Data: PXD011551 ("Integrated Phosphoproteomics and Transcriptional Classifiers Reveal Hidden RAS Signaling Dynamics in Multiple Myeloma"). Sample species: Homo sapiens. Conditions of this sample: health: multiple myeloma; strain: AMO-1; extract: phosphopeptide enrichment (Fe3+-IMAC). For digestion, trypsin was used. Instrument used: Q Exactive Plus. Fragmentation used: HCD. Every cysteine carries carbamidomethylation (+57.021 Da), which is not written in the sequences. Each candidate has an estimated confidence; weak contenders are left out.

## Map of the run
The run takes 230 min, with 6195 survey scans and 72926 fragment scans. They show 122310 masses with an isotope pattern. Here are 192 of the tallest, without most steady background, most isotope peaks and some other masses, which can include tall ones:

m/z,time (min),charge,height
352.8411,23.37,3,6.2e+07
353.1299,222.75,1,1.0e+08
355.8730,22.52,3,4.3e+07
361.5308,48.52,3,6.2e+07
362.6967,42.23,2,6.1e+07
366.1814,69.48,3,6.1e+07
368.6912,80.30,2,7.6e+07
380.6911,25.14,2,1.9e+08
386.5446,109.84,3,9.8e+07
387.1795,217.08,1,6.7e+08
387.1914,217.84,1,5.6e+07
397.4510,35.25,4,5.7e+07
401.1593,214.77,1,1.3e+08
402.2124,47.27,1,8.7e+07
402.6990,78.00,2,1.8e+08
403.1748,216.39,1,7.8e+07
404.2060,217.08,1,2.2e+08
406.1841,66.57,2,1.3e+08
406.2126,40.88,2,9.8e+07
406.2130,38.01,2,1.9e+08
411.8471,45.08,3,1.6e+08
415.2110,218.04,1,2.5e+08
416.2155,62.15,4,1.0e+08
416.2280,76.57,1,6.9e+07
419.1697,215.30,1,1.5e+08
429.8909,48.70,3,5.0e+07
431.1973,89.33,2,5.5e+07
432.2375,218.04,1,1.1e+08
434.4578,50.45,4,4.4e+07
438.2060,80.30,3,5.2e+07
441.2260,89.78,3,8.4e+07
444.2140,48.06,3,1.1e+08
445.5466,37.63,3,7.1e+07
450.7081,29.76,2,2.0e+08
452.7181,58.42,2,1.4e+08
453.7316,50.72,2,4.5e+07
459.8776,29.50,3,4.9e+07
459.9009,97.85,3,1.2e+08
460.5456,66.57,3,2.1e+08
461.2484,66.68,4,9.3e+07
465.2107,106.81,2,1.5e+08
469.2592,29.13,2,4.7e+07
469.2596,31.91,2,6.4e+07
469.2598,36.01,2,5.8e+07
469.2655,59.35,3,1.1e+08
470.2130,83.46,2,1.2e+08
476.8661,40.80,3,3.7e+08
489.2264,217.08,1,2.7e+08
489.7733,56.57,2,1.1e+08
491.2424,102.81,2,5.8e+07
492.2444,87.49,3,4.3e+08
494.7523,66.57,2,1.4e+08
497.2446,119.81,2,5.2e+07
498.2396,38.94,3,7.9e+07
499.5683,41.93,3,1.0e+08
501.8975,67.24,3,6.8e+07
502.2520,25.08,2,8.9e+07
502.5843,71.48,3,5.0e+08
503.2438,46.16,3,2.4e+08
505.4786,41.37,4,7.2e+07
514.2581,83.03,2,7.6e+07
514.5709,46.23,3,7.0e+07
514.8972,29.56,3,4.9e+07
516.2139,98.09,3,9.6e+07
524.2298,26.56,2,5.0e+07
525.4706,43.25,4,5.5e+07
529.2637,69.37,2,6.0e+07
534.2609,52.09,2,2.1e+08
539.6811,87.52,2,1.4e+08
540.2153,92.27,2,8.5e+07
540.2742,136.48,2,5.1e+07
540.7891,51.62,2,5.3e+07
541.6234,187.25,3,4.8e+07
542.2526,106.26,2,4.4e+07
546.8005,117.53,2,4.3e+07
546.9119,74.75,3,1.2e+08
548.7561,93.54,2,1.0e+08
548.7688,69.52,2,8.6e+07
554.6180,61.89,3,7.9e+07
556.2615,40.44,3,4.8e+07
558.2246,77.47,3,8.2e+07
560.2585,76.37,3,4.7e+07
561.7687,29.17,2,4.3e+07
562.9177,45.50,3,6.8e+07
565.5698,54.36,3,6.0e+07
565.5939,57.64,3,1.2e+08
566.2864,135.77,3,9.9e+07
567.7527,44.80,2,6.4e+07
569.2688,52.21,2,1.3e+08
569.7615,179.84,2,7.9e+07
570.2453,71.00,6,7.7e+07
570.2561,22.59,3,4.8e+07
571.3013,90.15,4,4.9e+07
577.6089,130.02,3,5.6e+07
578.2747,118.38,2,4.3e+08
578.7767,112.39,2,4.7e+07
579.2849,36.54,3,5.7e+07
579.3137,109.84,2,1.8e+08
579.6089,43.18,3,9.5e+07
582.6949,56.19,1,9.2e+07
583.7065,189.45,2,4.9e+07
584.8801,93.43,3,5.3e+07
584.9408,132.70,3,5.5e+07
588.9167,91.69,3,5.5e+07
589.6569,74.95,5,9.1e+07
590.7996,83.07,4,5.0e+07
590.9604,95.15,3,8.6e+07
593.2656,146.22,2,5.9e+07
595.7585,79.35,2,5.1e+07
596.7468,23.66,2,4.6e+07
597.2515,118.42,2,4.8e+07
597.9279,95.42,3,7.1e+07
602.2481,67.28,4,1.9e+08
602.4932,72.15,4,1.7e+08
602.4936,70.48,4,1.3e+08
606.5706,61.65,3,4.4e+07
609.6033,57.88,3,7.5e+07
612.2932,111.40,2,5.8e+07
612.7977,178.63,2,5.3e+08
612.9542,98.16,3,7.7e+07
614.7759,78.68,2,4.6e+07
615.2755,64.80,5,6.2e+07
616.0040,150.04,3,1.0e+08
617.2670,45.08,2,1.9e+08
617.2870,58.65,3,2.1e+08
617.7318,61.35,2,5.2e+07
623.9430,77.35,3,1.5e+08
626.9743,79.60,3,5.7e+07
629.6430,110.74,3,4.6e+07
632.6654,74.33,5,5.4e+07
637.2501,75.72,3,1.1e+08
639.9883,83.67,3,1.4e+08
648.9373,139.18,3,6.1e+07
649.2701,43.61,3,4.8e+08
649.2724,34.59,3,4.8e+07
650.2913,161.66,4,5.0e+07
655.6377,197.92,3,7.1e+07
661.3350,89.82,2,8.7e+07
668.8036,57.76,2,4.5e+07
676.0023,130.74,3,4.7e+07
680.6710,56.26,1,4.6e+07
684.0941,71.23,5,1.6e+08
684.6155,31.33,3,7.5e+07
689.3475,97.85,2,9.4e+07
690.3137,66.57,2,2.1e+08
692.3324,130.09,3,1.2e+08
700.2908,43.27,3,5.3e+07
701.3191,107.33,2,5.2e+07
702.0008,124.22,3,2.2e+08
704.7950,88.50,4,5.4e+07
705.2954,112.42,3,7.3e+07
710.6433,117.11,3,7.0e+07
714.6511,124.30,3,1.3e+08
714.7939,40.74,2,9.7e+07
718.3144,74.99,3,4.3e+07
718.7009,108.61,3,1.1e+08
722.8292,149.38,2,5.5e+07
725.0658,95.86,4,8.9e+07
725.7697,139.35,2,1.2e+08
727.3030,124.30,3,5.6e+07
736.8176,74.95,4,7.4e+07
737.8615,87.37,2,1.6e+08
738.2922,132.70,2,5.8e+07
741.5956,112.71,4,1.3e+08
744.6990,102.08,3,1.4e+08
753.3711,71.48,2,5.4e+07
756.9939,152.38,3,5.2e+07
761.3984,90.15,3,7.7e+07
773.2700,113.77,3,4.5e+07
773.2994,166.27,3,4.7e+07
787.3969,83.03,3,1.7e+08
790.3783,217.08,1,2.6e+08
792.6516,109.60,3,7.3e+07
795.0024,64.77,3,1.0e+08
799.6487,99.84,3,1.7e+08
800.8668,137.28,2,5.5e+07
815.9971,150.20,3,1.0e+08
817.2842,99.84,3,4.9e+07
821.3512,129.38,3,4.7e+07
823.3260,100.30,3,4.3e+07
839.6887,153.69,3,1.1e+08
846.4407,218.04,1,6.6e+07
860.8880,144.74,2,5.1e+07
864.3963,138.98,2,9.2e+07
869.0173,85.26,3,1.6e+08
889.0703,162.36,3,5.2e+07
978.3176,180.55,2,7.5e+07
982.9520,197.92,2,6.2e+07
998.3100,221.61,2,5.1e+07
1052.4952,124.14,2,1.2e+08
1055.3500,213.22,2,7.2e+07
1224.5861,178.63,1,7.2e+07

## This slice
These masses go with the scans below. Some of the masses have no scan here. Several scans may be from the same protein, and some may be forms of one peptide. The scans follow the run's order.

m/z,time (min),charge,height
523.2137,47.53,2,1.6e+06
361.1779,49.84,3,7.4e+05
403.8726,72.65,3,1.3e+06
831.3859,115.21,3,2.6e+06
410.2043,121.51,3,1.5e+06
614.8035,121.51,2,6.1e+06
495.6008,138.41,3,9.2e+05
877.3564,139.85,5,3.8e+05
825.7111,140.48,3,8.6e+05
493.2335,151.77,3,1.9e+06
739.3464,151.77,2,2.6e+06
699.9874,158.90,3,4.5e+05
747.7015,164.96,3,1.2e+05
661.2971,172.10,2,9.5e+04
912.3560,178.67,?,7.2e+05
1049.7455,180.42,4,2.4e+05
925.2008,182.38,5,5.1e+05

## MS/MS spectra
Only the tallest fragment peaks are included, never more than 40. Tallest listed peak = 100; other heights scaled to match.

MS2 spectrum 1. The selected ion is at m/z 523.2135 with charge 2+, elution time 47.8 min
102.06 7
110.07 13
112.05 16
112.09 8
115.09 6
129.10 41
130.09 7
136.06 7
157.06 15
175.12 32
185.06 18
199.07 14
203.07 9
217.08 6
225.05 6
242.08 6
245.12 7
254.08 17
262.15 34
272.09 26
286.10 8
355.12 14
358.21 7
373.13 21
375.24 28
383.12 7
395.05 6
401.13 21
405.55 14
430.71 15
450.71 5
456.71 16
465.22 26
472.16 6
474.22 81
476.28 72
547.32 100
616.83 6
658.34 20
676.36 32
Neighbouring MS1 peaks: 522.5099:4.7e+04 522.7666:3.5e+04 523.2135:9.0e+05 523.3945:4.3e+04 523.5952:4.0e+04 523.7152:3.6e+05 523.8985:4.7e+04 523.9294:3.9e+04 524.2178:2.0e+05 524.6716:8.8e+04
ID: SDS[Phospho]EATISR
How sure: 80%
Next best: S[Phospho]DSEATISR [20%]
Source protein: Centrosomal protein of 170 kDa (CEP170, Q5SW79)
Peaks accounted for (first sequence): 102.06 Imm-E | 112.09 Imm-R-NH3 | 175.12 y(1) | 185.06 b(2)-H2O | 203.07 b(2) | 245.12 y(2)-NH3 | 262.15 y(2) | 272.09 b(3)-H3PO4 | 358.21 y(3)-NH3 | 375.24 y(3) | 401.13 b(4)-H3PO4 | 430.71 y(8)-H3PO4^2 | 472.16 b(5)-H3PO4 | 474.22 p-H3PO4^2 | 476.28 y(4) | 547.32 y(5) | 676.36 y(6)

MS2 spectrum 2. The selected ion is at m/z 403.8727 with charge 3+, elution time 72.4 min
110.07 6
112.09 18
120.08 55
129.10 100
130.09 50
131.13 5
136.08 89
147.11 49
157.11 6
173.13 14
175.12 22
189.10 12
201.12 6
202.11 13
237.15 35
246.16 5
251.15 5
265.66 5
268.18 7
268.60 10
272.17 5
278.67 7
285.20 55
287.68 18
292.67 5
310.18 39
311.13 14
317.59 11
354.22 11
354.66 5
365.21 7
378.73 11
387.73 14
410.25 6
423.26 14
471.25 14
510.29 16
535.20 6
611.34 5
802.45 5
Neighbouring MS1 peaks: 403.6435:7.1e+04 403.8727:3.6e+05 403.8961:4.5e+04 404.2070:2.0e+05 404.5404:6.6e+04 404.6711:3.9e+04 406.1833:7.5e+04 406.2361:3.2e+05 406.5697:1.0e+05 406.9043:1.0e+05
ID: RKS[Phospho]FTSLYK
How sure: 98%
Source protein: Centrosomal protein of 170 kDa (CEP170, Q5SW79)
Peaks accounted for: 112.09 Imm-R-NH3 | 120.08 Imm-F | 129.10 y(1)-H2O | 130.09 y(1)-NH3 | 136.08 Imm-Y | 147.11 y(1) | 173.13 internal-SL-CO | 201.12 internal-SL | 251.15 b(4)-H3PO4^2 | 268.18 b(2)-NH3 | 285.20 b(2) | 310.18 y(2) | 354.22 b(3)-H3PO4 | 423.26 y(3) | 510.29 y(4) | 611.34 y(5) | 802.45 b(7)-H3PO4

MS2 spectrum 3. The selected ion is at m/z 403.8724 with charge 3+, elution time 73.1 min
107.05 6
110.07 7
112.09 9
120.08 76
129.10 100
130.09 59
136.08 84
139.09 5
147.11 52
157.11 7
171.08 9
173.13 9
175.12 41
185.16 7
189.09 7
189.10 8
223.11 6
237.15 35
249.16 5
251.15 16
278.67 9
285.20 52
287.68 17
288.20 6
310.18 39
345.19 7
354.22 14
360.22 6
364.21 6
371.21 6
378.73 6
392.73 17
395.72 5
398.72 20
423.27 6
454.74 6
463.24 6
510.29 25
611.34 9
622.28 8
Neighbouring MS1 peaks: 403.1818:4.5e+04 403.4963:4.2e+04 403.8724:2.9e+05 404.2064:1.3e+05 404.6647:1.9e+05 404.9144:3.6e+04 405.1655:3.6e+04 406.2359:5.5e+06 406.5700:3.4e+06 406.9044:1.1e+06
Same precursor as scan 2. Recurring here: that scan's b(2), y(1), y(2), y(3), y(4) and y(5).
ID: RKS[Phospho]FTSLYK
How sure: 99%
Source protein: Centrosomal protein of 170 kDa (CEP170, Q5SW79)
Peaks accounted for: 112.09 Imm-R-NH3 | 120.08 Imm-F | 129.10 y(1)-H2O | 130.09 y(1)-NH3 | 136.08 Imm-Y | 147.11 y(1) | 171.08 internal-TS-H2O | 189.09 internal-TS | 251.15 b(4)-H3PO4^2 | 285.20 b(2) | 310.18 y(2) | 345.19 b(6)-H3PO4^2 | 354.22 b(3)-H3PO4 | 371.21 p-H3PO4^3 | 423.27 y(3) | 510.29 y(4) | 611.34 y(5)

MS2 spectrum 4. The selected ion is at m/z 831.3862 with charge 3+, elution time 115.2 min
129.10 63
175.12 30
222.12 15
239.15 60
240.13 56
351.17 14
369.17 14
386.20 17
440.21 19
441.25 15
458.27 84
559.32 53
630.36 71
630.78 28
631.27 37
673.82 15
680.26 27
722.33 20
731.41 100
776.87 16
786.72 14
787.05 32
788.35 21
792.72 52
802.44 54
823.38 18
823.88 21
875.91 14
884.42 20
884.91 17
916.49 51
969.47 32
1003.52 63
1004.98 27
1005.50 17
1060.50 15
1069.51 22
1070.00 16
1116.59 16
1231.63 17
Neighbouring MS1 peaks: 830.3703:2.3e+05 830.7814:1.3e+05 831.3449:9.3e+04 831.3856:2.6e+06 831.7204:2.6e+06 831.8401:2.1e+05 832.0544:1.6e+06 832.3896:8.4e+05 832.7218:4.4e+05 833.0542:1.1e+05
ID: QKEAGLSQS[Phospho]HDDLSNATATPSVR
How sure: 90%
Next best: QKEAGLS[Phospho]QSHDDLSNATATPSVR [10%]
Source protein: Phospholipid transfer protein C2CD2L (C2CD2L, O14523)
Peaks accounted for (first sequence): 175.12 y(1) | 239.15 b(2)-H2O | 240.13 b(2)-NH3 | 369.17 b(3)-NH3 | 386.20 b(3) | 440.21 b(4)-NH3 | 458.27 y(4) | 559.32 y(5) | 630.36 y(6) | 673.82 y(13)^2 | 680.26 b(12)-NH3^2 | 731.41 y(7) | 776.87 y(15)-H3PO4^2 | 802.44 y(8) | 884.42 y(17)-H3PO4^2 | 916.49 y(9) | 969.47 y(19)-H3PO4^2 | 1003.52 y(10) | 1004.98 y(20)-H3PO4^2 | 1069.51 y(21)-H3PO4^2 | 1116.59 y(11) | 1231.63 y(12)

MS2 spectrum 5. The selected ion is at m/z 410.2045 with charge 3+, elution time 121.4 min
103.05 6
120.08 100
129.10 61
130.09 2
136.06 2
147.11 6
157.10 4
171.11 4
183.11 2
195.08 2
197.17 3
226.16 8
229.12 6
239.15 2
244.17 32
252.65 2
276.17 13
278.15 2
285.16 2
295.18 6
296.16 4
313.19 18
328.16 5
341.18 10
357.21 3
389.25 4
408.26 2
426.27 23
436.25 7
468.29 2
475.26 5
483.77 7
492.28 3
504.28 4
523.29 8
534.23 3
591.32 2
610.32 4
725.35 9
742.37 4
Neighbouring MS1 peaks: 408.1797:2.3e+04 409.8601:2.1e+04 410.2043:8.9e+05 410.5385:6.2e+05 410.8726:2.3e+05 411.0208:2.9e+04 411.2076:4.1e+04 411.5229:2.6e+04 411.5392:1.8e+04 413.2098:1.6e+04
ID: FKIDSNIS[Phospho]PK
How sure: 99%
Source protein: ESF1 homolog (ESF1, Q9H501)
Peaks accounted for: 120.08 Imm-F | 129.10 y(1)-H2O | 130.09 y(1)-NH3 | 147.11 y(1) | 157.10 y(3)-H3PO4^2 | 226.16 y(2)-H2O | 229.12 internal-ID | 244.17 y(2) | 252.65 b(4)^2 | 276.17 b(2) | 296.16 b(5)^2 | 313.19 y(3)-H3PO4 | 357.21 internal-KID | 389.25 b(3) | 426.27 y(4)-H3PO4 | 492.28 y(9)-H3PO4^2 | 504.28 b(4) | 591.32 b(5) | 742.37 y(7)-H3PO4

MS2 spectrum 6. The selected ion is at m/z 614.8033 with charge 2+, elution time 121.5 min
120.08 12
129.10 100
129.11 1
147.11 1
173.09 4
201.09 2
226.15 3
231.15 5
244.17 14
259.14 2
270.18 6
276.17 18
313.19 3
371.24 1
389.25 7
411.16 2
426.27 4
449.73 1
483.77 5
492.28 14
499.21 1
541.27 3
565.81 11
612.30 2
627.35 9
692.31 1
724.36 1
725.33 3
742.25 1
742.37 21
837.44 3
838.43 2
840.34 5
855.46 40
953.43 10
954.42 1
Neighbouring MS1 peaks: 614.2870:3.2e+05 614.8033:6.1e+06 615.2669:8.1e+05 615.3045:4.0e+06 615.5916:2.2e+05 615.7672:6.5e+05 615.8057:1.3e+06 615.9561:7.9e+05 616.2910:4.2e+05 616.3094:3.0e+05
Same neutral mass as scan 5, at another charge and at about the same time. The peaks in common include that scan's b(2), b(3), y(1) and y(2).
ID: FKIDSNIS[Phospho]PK
How sure: 99%
Source protein: ESF1 homolog (ESF1, Q9H501)
Peaks accounted for: 120.08 Imm-F | 129.10 y(1)-H2O | 147.11 y(1) | 226.15 y(2)-H2O | 244.17 y(2) | 259.14 b(2)-NH3 | 276.17 b(2) | 313.19 y(3)-H3PO4 | 371.24 b(3)-H2O | 389.25 b(3) | 411.16 y(3) | 426.27 y(4)-H3PO4 | 492.28 y(9)-H3PO4^2 | 541.27 y(9)^2 | 565.81 p-H3PO4^2 | 627.35 y(6)-H3PO4 | 725.33 y(6) | 742.37 y(7)-H3PO4 | 840.34 y(7) | 855.46 y(8)-H3PO4 | 953.43 y(8)

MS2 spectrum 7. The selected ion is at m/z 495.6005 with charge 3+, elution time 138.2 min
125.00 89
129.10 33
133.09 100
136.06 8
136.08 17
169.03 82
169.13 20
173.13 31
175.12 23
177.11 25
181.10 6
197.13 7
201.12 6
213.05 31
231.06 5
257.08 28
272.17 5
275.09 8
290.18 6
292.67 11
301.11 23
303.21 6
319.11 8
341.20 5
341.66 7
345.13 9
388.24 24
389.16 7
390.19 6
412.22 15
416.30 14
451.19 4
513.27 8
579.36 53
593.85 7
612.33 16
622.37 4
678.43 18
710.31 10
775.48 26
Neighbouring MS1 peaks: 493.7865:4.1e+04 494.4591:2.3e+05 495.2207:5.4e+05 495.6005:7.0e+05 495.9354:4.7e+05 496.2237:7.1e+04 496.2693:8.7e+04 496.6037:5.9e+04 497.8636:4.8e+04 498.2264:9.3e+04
ID: SIKS[Phospho]DVPVYLKR
How sure: 95%
Source protein: Centrosomal protein of 170 kDa (CEP170, Q5SW79)
Peaks accounted for: 136.08 Imm-Y | 173.13 a(2) | 175.12 y(1) | 201.12 b(2) | 290.18 y(4)^2 | 303.21 y(2) | 388.24 y(6)^2 | 416.30 y(3) | 513.27 b(5)-H3PO4 | 579.36 y(4) | 593.85 y(10)-H3PO4^2 | 612.33 b(6)-H3PO4 | 678.43 y(5) | 710.31 b(6) | 775.48 y(6)

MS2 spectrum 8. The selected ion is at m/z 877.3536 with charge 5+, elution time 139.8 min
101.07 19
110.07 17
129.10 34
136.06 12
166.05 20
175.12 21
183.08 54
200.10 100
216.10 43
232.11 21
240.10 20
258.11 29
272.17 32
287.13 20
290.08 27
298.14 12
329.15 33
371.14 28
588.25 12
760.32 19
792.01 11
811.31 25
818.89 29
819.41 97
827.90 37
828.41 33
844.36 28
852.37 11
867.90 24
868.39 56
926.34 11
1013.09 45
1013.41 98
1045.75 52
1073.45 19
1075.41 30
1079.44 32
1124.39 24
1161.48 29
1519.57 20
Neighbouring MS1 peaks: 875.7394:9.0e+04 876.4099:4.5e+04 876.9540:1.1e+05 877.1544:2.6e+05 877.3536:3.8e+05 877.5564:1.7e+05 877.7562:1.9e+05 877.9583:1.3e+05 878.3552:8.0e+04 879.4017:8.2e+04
ID: AQECVSQASSPTPPHGYAHQPALMHSES[Phospho]MEEDCSCEGAK isolated at M+2
How sure: 15%
Next best: AQECVSQASS[Phospho]PTPPHGYAHQPALMHSESMEEDCSCEGAK isolated at M+2 [15%]; AQECVSQASSPTPPHGYAHQPALMHS[Phospho]ESMEEDCSCEGAK isolated at M+2 [10%]; AQECVSQASSPTPPHGY[Phospho]AHQPALMHSESMEEDCSCEGAK isolated at M+2 [5%]; none of these [55%]
Source protein: Isoform 4 of Serine/threonine-protein kinase SIK3 (SIK3, Q9Y2K2-8) (or a close relative), if the peptide is right
Peaks accounted for (first sequence): 101.07 Imm-Q | 110.07 Imm-H | 129.10 y(1)-H2O | 183.08 b(2)-NH3 | 200.10 b(2) | 240.10 internal-EGA-H2O | 258.11 internal-EGA | 287.13 internal-SQA | 329.15 b(3) | 588.25 b(5) | 811.31 y(7) | 926.34 y(8) | 1013.41 y(26)^3 | 1045.75 y(27)^3 | 1075.41 y(19)-H3PO4^2 | 1079.44 y(28)^3 | 1124.39 y(19)^2 | 1519.57 y(26)^2

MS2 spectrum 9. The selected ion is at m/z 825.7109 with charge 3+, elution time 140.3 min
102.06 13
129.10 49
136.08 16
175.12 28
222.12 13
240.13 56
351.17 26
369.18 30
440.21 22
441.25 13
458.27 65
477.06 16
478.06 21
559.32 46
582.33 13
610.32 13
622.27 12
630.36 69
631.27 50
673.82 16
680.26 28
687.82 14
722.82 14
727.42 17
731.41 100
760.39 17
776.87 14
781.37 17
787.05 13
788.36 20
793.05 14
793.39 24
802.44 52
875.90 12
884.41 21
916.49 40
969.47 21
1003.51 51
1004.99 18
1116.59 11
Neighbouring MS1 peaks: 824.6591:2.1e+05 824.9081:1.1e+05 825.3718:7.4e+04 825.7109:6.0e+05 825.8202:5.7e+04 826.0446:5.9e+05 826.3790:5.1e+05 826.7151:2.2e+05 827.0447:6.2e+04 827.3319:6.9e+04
Against scan 4, the neutral mass is about 17.03 Da lighter. The peaks in common include scan 4's y(4), y(5), y(6), y(7), y(8), y(9), y(10) and y(11). Shifted by that mass: that scan's b(3) to 369.18.
ID: [Gln->pyro-Glu]-QKEAGLSQS[Phospho]HDDLSNATATPSVR
How sure: 90%
Next best: [Gln->pyro-Glu]-QKEAGLS[Phospho]QSHDDLSNATATPSVR [10%]
Source protein: Phospholipid transfer protein C2CD2L (C2CD2L, O14523)
Peaks accounted for (first sequence): 102.06 Imm-E | 175.12 y(1) | 222.12 b(2)-H2O | 240.13 b(2) | 351.17 b(3)-H2O | 369.18 b(3) | 440.21 b(4) | 458.27 y(4) | 559.32 y(5) | 582.33 a(6) | 610.32 b(6) | 630.36 y(6) | 631.27 b(12)-H3PO4^2 | 680.26 b(12)^2 | 687.82 b(13)-H3PO4^2 | 731.41 y(7) | 776.87 y(15)-H3PO4^2 | 788.36 b(15)-H3PO4^2 | 793.05 p-H3PO4^3 | 793.39 p-H3PO4^3 M+1 | 802.44 y(8) | 884.41 y(17)-H3PO4^2 | 916.49 y(9) | 969.47 y(19)-H3PO4^2 | 1003.51 y(10) | 1004.99 y(20)-H3PO4^2 | 1116.59 y(11)

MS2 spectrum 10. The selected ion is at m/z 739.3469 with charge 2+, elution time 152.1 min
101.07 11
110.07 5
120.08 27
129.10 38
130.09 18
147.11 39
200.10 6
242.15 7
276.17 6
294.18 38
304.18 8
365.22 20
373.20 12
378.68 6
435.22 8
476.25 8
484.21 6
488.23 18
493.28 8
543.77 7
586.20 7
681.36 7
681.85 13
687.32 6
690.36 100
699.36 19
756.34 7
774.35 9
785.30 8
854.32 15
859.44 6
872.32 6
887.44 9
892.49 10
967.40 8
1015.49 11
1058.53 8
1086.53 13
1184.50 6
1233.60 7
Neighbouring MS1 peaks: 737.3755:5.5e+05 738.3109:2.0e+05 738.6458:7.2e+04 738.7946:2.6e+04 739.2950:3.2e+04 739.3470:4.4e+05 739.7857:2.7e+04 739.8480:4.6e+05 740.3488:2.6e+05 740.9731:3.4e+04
ID: RFS[Phospho]DGAASIQAFK
How sure: 99%
Source protein: Isoform 4 of Serine/threonine-protein kinase SIK3 (SIK3, Q9Y2K2-8) (or a close relative)
Peaks accounted for: 101.07 Imm-Q | 120.08 Imm-F | 129.10 y(1)-H2O | 130.09 y(1)-NH3 | 147.11 y(1) | 200.10 internal-QA | 242.15 internal-IQ | 276.17 y(2)-H2O | 294.18 y(2) | 304.18 b(2) | 365.22 y(3) | 373.20 b(3)-H3PO4 | 476.25 y(4)-NH3 | 484.21 b(9)-H2O^2 | 488.23 b(4)-H3PO4 | 493.28 y(4) | 543.77 b(11)-H3PO4^2 | 586.20 b(4) | 687.32 b(7)-H3PO4 | 690.36 p-H3PO4^2 | 774.35 b(8)-H3PO4 | 785.30 b(7) | 854.32 b(8)-H2O | 872.32 b(8) | 887.44 b(9)-H3PO4 | 892.49 y(9) | 967.40 b(9)-H2O | 1015.49 b(10)-H3PO4 | 1086.53 b(11)-H3PO4 | 1184.50 b(11) | 1233.60 b(12)-H3PO4

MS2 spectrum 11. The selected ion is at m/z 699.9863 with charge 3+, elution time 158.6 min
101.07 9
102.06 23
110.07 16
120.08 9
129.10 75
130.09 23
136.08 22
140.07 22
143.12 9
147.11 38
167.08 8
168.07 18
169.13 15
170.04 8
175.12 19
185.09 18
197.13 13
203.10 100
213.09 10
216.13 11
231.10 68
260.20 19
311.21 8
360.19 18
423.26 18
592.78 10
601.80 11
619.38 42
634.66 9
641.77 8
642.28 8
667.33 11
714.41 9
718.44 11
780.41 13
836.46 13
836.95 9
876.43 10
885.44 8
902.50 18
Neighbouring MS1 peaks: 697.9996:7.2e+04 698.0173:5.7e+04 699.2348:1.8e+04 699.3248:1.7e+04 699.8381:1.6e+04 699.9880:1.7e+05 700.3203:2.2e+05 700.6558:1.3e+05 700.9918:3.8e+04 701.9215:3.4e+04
ID: TEEDS[Phospho]KSIKS[Phospho]DVPVYLK
How sure: 45%
Next best: TEEDSKS[Phospho]IKS[Phospho]DVPVYLK [45%]; none of these [10%]
Source protein: Centrosomal protein of 170 kDa (CEP170, Q5SW79)
Peaks accounted for (first sequence): 102.06 Imm-E | 129.10 y(1)-H2O | 130.09 y(1)-NH3 | 136.08 Imm-Y | 147.11 y(1) | 169.13 internal-VP-CO | 197.13 internal-VP | 203.10 a(2) | 213.09 b(2)-H2O | 216.13 internal-KS | 231.10 b(2) | 260.20 y(2) | 360.19 internal-PVY | 423.26 y(3) | 619.38 y(5) | 641.77 b(11)-H3PO4^2 | 667.33 p-H3PO4^3 | 885.44 y(15)-H3PO4^2 | 902.50 y(8)-H3PO4

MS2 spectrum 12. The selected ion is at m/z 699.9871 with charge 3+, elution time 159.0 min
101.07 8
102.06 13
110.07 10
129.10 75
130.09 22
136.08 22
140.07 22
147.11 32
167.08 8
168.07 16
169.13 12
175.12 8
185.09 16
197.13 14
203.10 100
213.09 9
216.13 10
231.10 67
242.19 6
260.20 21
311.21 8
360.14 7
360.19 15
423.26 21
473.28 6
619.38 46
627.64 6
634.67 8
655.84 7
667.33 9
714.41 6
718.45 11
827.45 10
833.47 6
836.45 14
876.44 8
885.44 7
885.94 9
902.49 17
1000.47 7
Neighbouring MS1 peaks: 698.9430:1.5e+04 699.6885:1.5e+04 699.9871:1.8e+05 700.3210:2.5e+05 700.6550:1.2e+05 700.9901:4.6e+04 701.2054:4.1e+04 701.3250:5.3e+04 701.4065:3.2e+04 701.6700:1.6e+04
ID: TEEDSKS[Phospho]IKS[Phospho]DVPVYLK
How sure: 90%
Next best: TEEDS[Phospho]KSIKS[Phospho]DVPVYLK [10%]
Source protein: Centrosomal protein of 170 kDa (CEP170, Q5SW79)
Peaks accounted for (first sequence): 102.06 Imm-E | 129.10 y(1)-H2O | 130.09 y(1)-NH3 | 136.08 Imm-Y | 147.11 y(1) | 169.13 internal-VP-CO | 197.13 internal-VP | 203.10 a(2) | 213.09 b(2)-H2O | 216.13 internal-SK | 231.10 b(2) | 242.19 y(2)-H2O | 260.20 y(2) | 360.14 b(3) | 360.19 internal-PVY | 423.26 y(3) | 473.28 internal-PVYL | 619.38 y(5) | 655.84 y(11)-H3PO4^2 | 667.33 p-H3PO4^3 | 718.45 y(6) | 833.47 y(7) | 885.44 y(15)-H3PO4^2 | 885.94 y(15)-H3PO4^2 M+1 | 902.49 y(8)-H3PO4 | 1000.47 y(8)

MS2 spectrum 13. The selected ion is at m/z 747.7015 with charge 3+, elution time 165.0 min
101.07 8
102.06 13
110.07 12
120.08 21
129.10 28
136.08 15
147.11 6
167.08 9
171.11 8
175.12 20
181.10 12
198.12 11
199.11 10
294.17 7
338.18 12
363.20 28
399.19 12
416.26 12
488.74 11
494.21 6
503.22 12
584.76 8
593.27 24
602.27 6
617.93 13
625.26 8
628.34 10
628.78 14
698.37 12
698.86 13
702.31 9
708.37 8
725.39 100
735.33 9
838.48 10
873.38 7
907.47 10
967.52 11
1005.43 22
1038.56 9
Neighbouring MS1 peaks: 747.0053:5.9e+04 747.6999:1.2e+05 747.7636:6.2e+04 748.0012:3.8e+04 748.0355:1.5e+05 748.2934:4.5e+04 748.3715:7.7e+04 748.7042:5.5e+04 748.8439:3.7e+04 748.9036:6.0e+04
ID: RHT[Phospho]LAMTNPTAEIPPDLQR
How sure: 90%
Next best: RHTLAMT[Phospho]NPTAEIPPDLQR [10%]
Source protein: Isoform 4 of Serine/threonine-protein kinase SIK3 (SIK3, Q9Y2K2-8)
Peaks accounted for (first sequence): 101.07 Imm-Q | 102.06 Imm-E | 110.07 Imm-H | 171.11 internal-PT-CO | 175.12 y(1) | 181.10 internal-PT-H2O | 199.11 internal-PT | 294.17 b(2) | 363.20 y(6)^2 | 399.19 internal-PTAE | 416.26 y(3) | 494.21 b(8)-H2O^2 | 503.22 b(8)^2 | 593.27 b(10)-H2O^2 | 602.27 b(10)^2 | 628.34 y(5) | 628.78 b(11)-H2O^2 | 702.31 b(12)^2 | 708.37 y(6)-NH3 | 725.39 y(6) | 838.48 y(7) | 873.38 b(7)-H2O | 907.47 b(8)-H3PO4 | 967.52 y(8) | 1005.43 b(8) | 1038.56 y(9)

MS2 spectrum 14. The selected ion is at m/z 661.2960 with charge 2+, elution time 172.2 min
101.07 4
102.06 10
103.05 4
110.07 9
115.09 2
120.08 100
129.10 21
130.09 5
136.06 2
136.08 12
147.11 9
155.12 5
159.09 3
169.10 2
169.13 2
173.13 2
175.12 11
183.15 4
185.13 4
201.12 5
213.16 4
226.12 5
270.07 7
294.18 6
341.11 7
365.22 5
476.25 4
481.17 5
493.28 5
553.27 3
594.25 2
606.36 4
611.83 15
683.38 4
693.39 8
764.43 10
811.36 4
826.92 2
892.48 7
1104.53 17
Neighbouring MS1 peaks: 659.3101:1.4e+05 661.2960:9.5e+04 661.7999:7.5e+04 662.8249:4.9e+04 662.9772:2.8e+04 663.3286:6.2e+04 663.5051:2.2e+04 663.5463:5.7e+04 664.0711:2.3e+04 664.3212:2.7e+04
Against scan 10, the neutral mass is about 156.10 Da lighter. Recurring here: that scan's y(1), y(2), y(3), y(4) and y(9).
ID: FS[Phospho]DGAASIQAFK
How sure: 99%
Source protein: Isoform 4 of Serine/threonine-protein kinase SIK3 (SIK3, Q9Y2K2-8) (or a close relative)
Peaks accounted for: 101.07 Imm-Q | 120.08 Imm-F | 129.10 y(1)-H2O | 130.09 y(1)-NH3 | 147.11 y(1) | 173.13 internal-SI-CO | 201.12 internal-SI | 294.18 y(2) | 365.22 y(3) | 476.25 y(4)-NH3 | 493.28 y(4) | 606.36 y(5) | 693.39 y(6) | 764.43 y(7) | 892.48 y(9)

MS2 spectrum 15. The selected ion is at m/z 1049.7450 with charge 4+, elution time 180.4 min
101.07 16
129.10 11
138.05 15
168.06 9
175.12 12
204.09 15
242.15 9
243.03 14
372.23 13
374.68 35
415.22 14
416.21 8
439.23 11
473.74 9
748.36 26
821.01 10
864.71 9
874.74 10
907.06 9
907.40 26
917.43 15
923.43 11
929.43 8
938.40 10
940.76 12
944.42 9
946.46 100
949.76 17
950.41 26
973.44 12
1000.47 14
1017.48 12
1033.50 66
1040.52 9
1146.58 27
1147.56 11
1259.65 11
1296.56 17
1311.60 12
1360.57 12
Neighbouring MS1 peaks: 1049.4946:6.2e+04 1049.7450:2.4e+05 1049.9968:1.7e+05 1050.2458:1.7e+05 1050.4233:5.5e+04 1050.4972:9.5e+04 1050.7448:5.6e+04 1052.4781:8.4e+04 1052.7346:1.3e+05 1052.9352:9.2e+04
ID: QLSADSAEAHSAHQQPPHYTTS[Phospho]ALQQALLSPTPPDYTR isolated at M+1
How sure: 10%
Next best: QLSADS[Phospho]AEAHSAHQQPPHYTTSALQQALLSPTPPDYTR isolated at M+1 [10%]; QLSADSAEAHS[Phospho]AHQQPPHYTTSALQQALLSPTPPDYTR isolated at M+1 [10%]; QLS[Phospho]ADSAEAHSAHQQPPHYTTSALQQALLSPTPPDYTR isolated at M+1 [10%]; none of these [60%]
Source protein: Isoform 4 of Serine/threonine-protein kinase SIK3 (SIK3, Q9Y2K2-8) (or a close relative), if the peptide is right
Peaks accounted for (first sequence): 101.07 a(1) | 175.12 y(1) | 242.15 b(2) | 374.68 y(6)^2 | 416.21 y(7)-H2O^2 | 439.23 y(3) | 473.74 y(8)^2 | 748.36 y(6) | 929.43 y(8)-NH3 | 946.46 y(8) | 1017.48 y(37)^4 | 1033.50 y(9) | 1146.58 y(10) | 1296.56 b(24)-NH3^2

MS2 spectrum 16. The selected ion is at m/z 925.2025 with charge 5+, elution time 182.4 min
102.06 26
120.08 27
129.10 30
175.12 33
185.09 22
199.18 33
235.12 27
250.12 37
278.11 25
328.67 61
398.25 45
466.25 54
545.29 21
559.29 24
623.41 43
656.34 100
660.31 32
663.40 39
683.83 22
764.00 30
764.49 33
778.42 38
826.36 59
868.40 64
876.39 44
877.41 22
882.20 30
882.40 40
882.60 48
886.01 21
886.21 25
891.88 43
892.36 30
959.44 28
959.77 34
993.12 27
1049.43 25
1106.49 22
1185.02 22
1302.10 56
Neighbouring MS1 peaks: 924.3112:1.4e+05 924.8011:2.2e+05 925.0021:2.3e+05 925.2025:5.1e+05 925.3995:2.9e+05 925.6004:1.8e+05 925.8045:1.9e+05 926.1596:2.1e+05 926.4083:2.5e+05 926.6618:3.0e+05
ID: IRQPS[Phospho]VDLTDDDQTS[Phospho]SVPHSAISDIMSSDQETYSCKPHGR isolated at M+2
How sure: 25%
Next best: IRQPS[Phospho]VDLT[Phospho]DDDQTSSVPHSAISDIMSSDQETYSCKPHGR isolated at M+2 [20%]; IRQPS[Phospho]VDLTDDDQTSS[Phospho]VPHSAISDIMSSDQETYSCKPHGR isolated at M+2 [20%]; IRQPS[Phospho]VDLTDDDQT[Phospho]SSVPHSAISDIMSSDQETYSCKPHGR isolated at M+2 [15%]; none of these [20%]
Source protein: Centrosomal protein of 170 kDa (CEP170, Q5SW79), if the peptide is right
Peaks accounted for (first sequence): 102.06 Imm-E | 175.12 y(1) | 398.25 b(3) | 466.25 y(4) | 663.40 b(6)-H3PO4 | 778.42 b(7)-H3PO4 | 826.36 y(14)^2 | 868.40 y(23)^3 | 876.39 b(7) | 891.88 y(15)^2 | 1049.43 y(18)^2 | 1185.02 y(21)^2 | 1302.10 y(23)^2

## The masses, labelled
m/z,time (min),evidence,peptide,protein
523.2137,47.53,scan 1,SDS[Phospho]EATISR (site uncertain),CEP170
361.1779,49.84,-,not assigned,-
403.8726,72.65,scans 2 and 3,RKS[Phospho]FTSLYK,CEP170
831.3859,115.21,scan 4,QKEAGLSQS[Phospho]HDDLSNATATPSVR (site uncertain),C2CD2L
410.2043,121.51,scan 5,FKIDSNIS[Phospho]PK,ESF1
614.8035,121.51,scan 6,FKIDSNIS[Phospho]PK,ESF1
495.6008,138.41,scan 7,SIKS[Phospho]DVPVYLKR,CEP170
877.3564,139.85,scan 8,AQECVSQASSPTPPHGYAHQPALMHSES[Phospho]MEEDCSCEGAK isolated at M+2 (only a guess),"SIK3 (or a close relative), if the peptide is right"
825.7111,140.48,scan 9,[Gln->pyro-Glu]-QKEAGLSQS[Phospho]HDDLSNATATPSVR (site uncertain),C2CD2L
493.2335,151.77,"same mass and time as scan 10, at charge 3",RFS[Phospho]DGAASIQAFK,SIK3 (or a close relative)
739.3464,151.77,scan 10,RFS[Phospho]DGAASIQAFK,SIK3 (or a close relative)
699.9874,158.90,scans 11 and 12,TEEDSKS[Phospho]IKS[Phospho]DVPVYLK (site uncertain),CEP170
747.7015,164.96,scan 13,RHT[Phospho]LAMTNPTAEIPPDLQR (site uncertain),SIK3
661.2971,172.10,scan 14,FS[Phospho]DGAASIQAFK,SIK3 (or a close relative)
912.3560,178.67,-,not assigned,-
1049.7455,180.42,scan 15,QLSADSAEAHSAHQQPPHYTTS[Phospho]ALQQALLSPTPPDYTR isolated at M+1 (only a guess),"SIK3 (or a close relative), if the peptide is right"
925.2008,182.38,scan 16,IRQPS[Phospho]VDLTDDDQTS[Phospho]SVPHSAISDIMSSDQETYSCKPHGR isolated at M+2 (only a guess),"CEP170, if the peptide is right"

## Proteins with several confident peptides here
- Scans 1, 2, 3, 7, 11 and 12: 4 peptides of Centrosomal protein of 170 kDa (CEP170, Q5SW79). These scans cover residues 350-367, 956-964 and 1165-1173 of its 1584 residues. Scan 16 may belong here too.
- Scans 10, 13 and 14: 3 peptides of Isoform 4 of Serine/threonine-protein kinase SIK3 (SIK3, Q9Y2K2-8). These scans cover residues 563-581 and 624-636 of its 1261 residues. 2 of the peptides could also come from a close relative. Scans 8 and 15 may belong here too.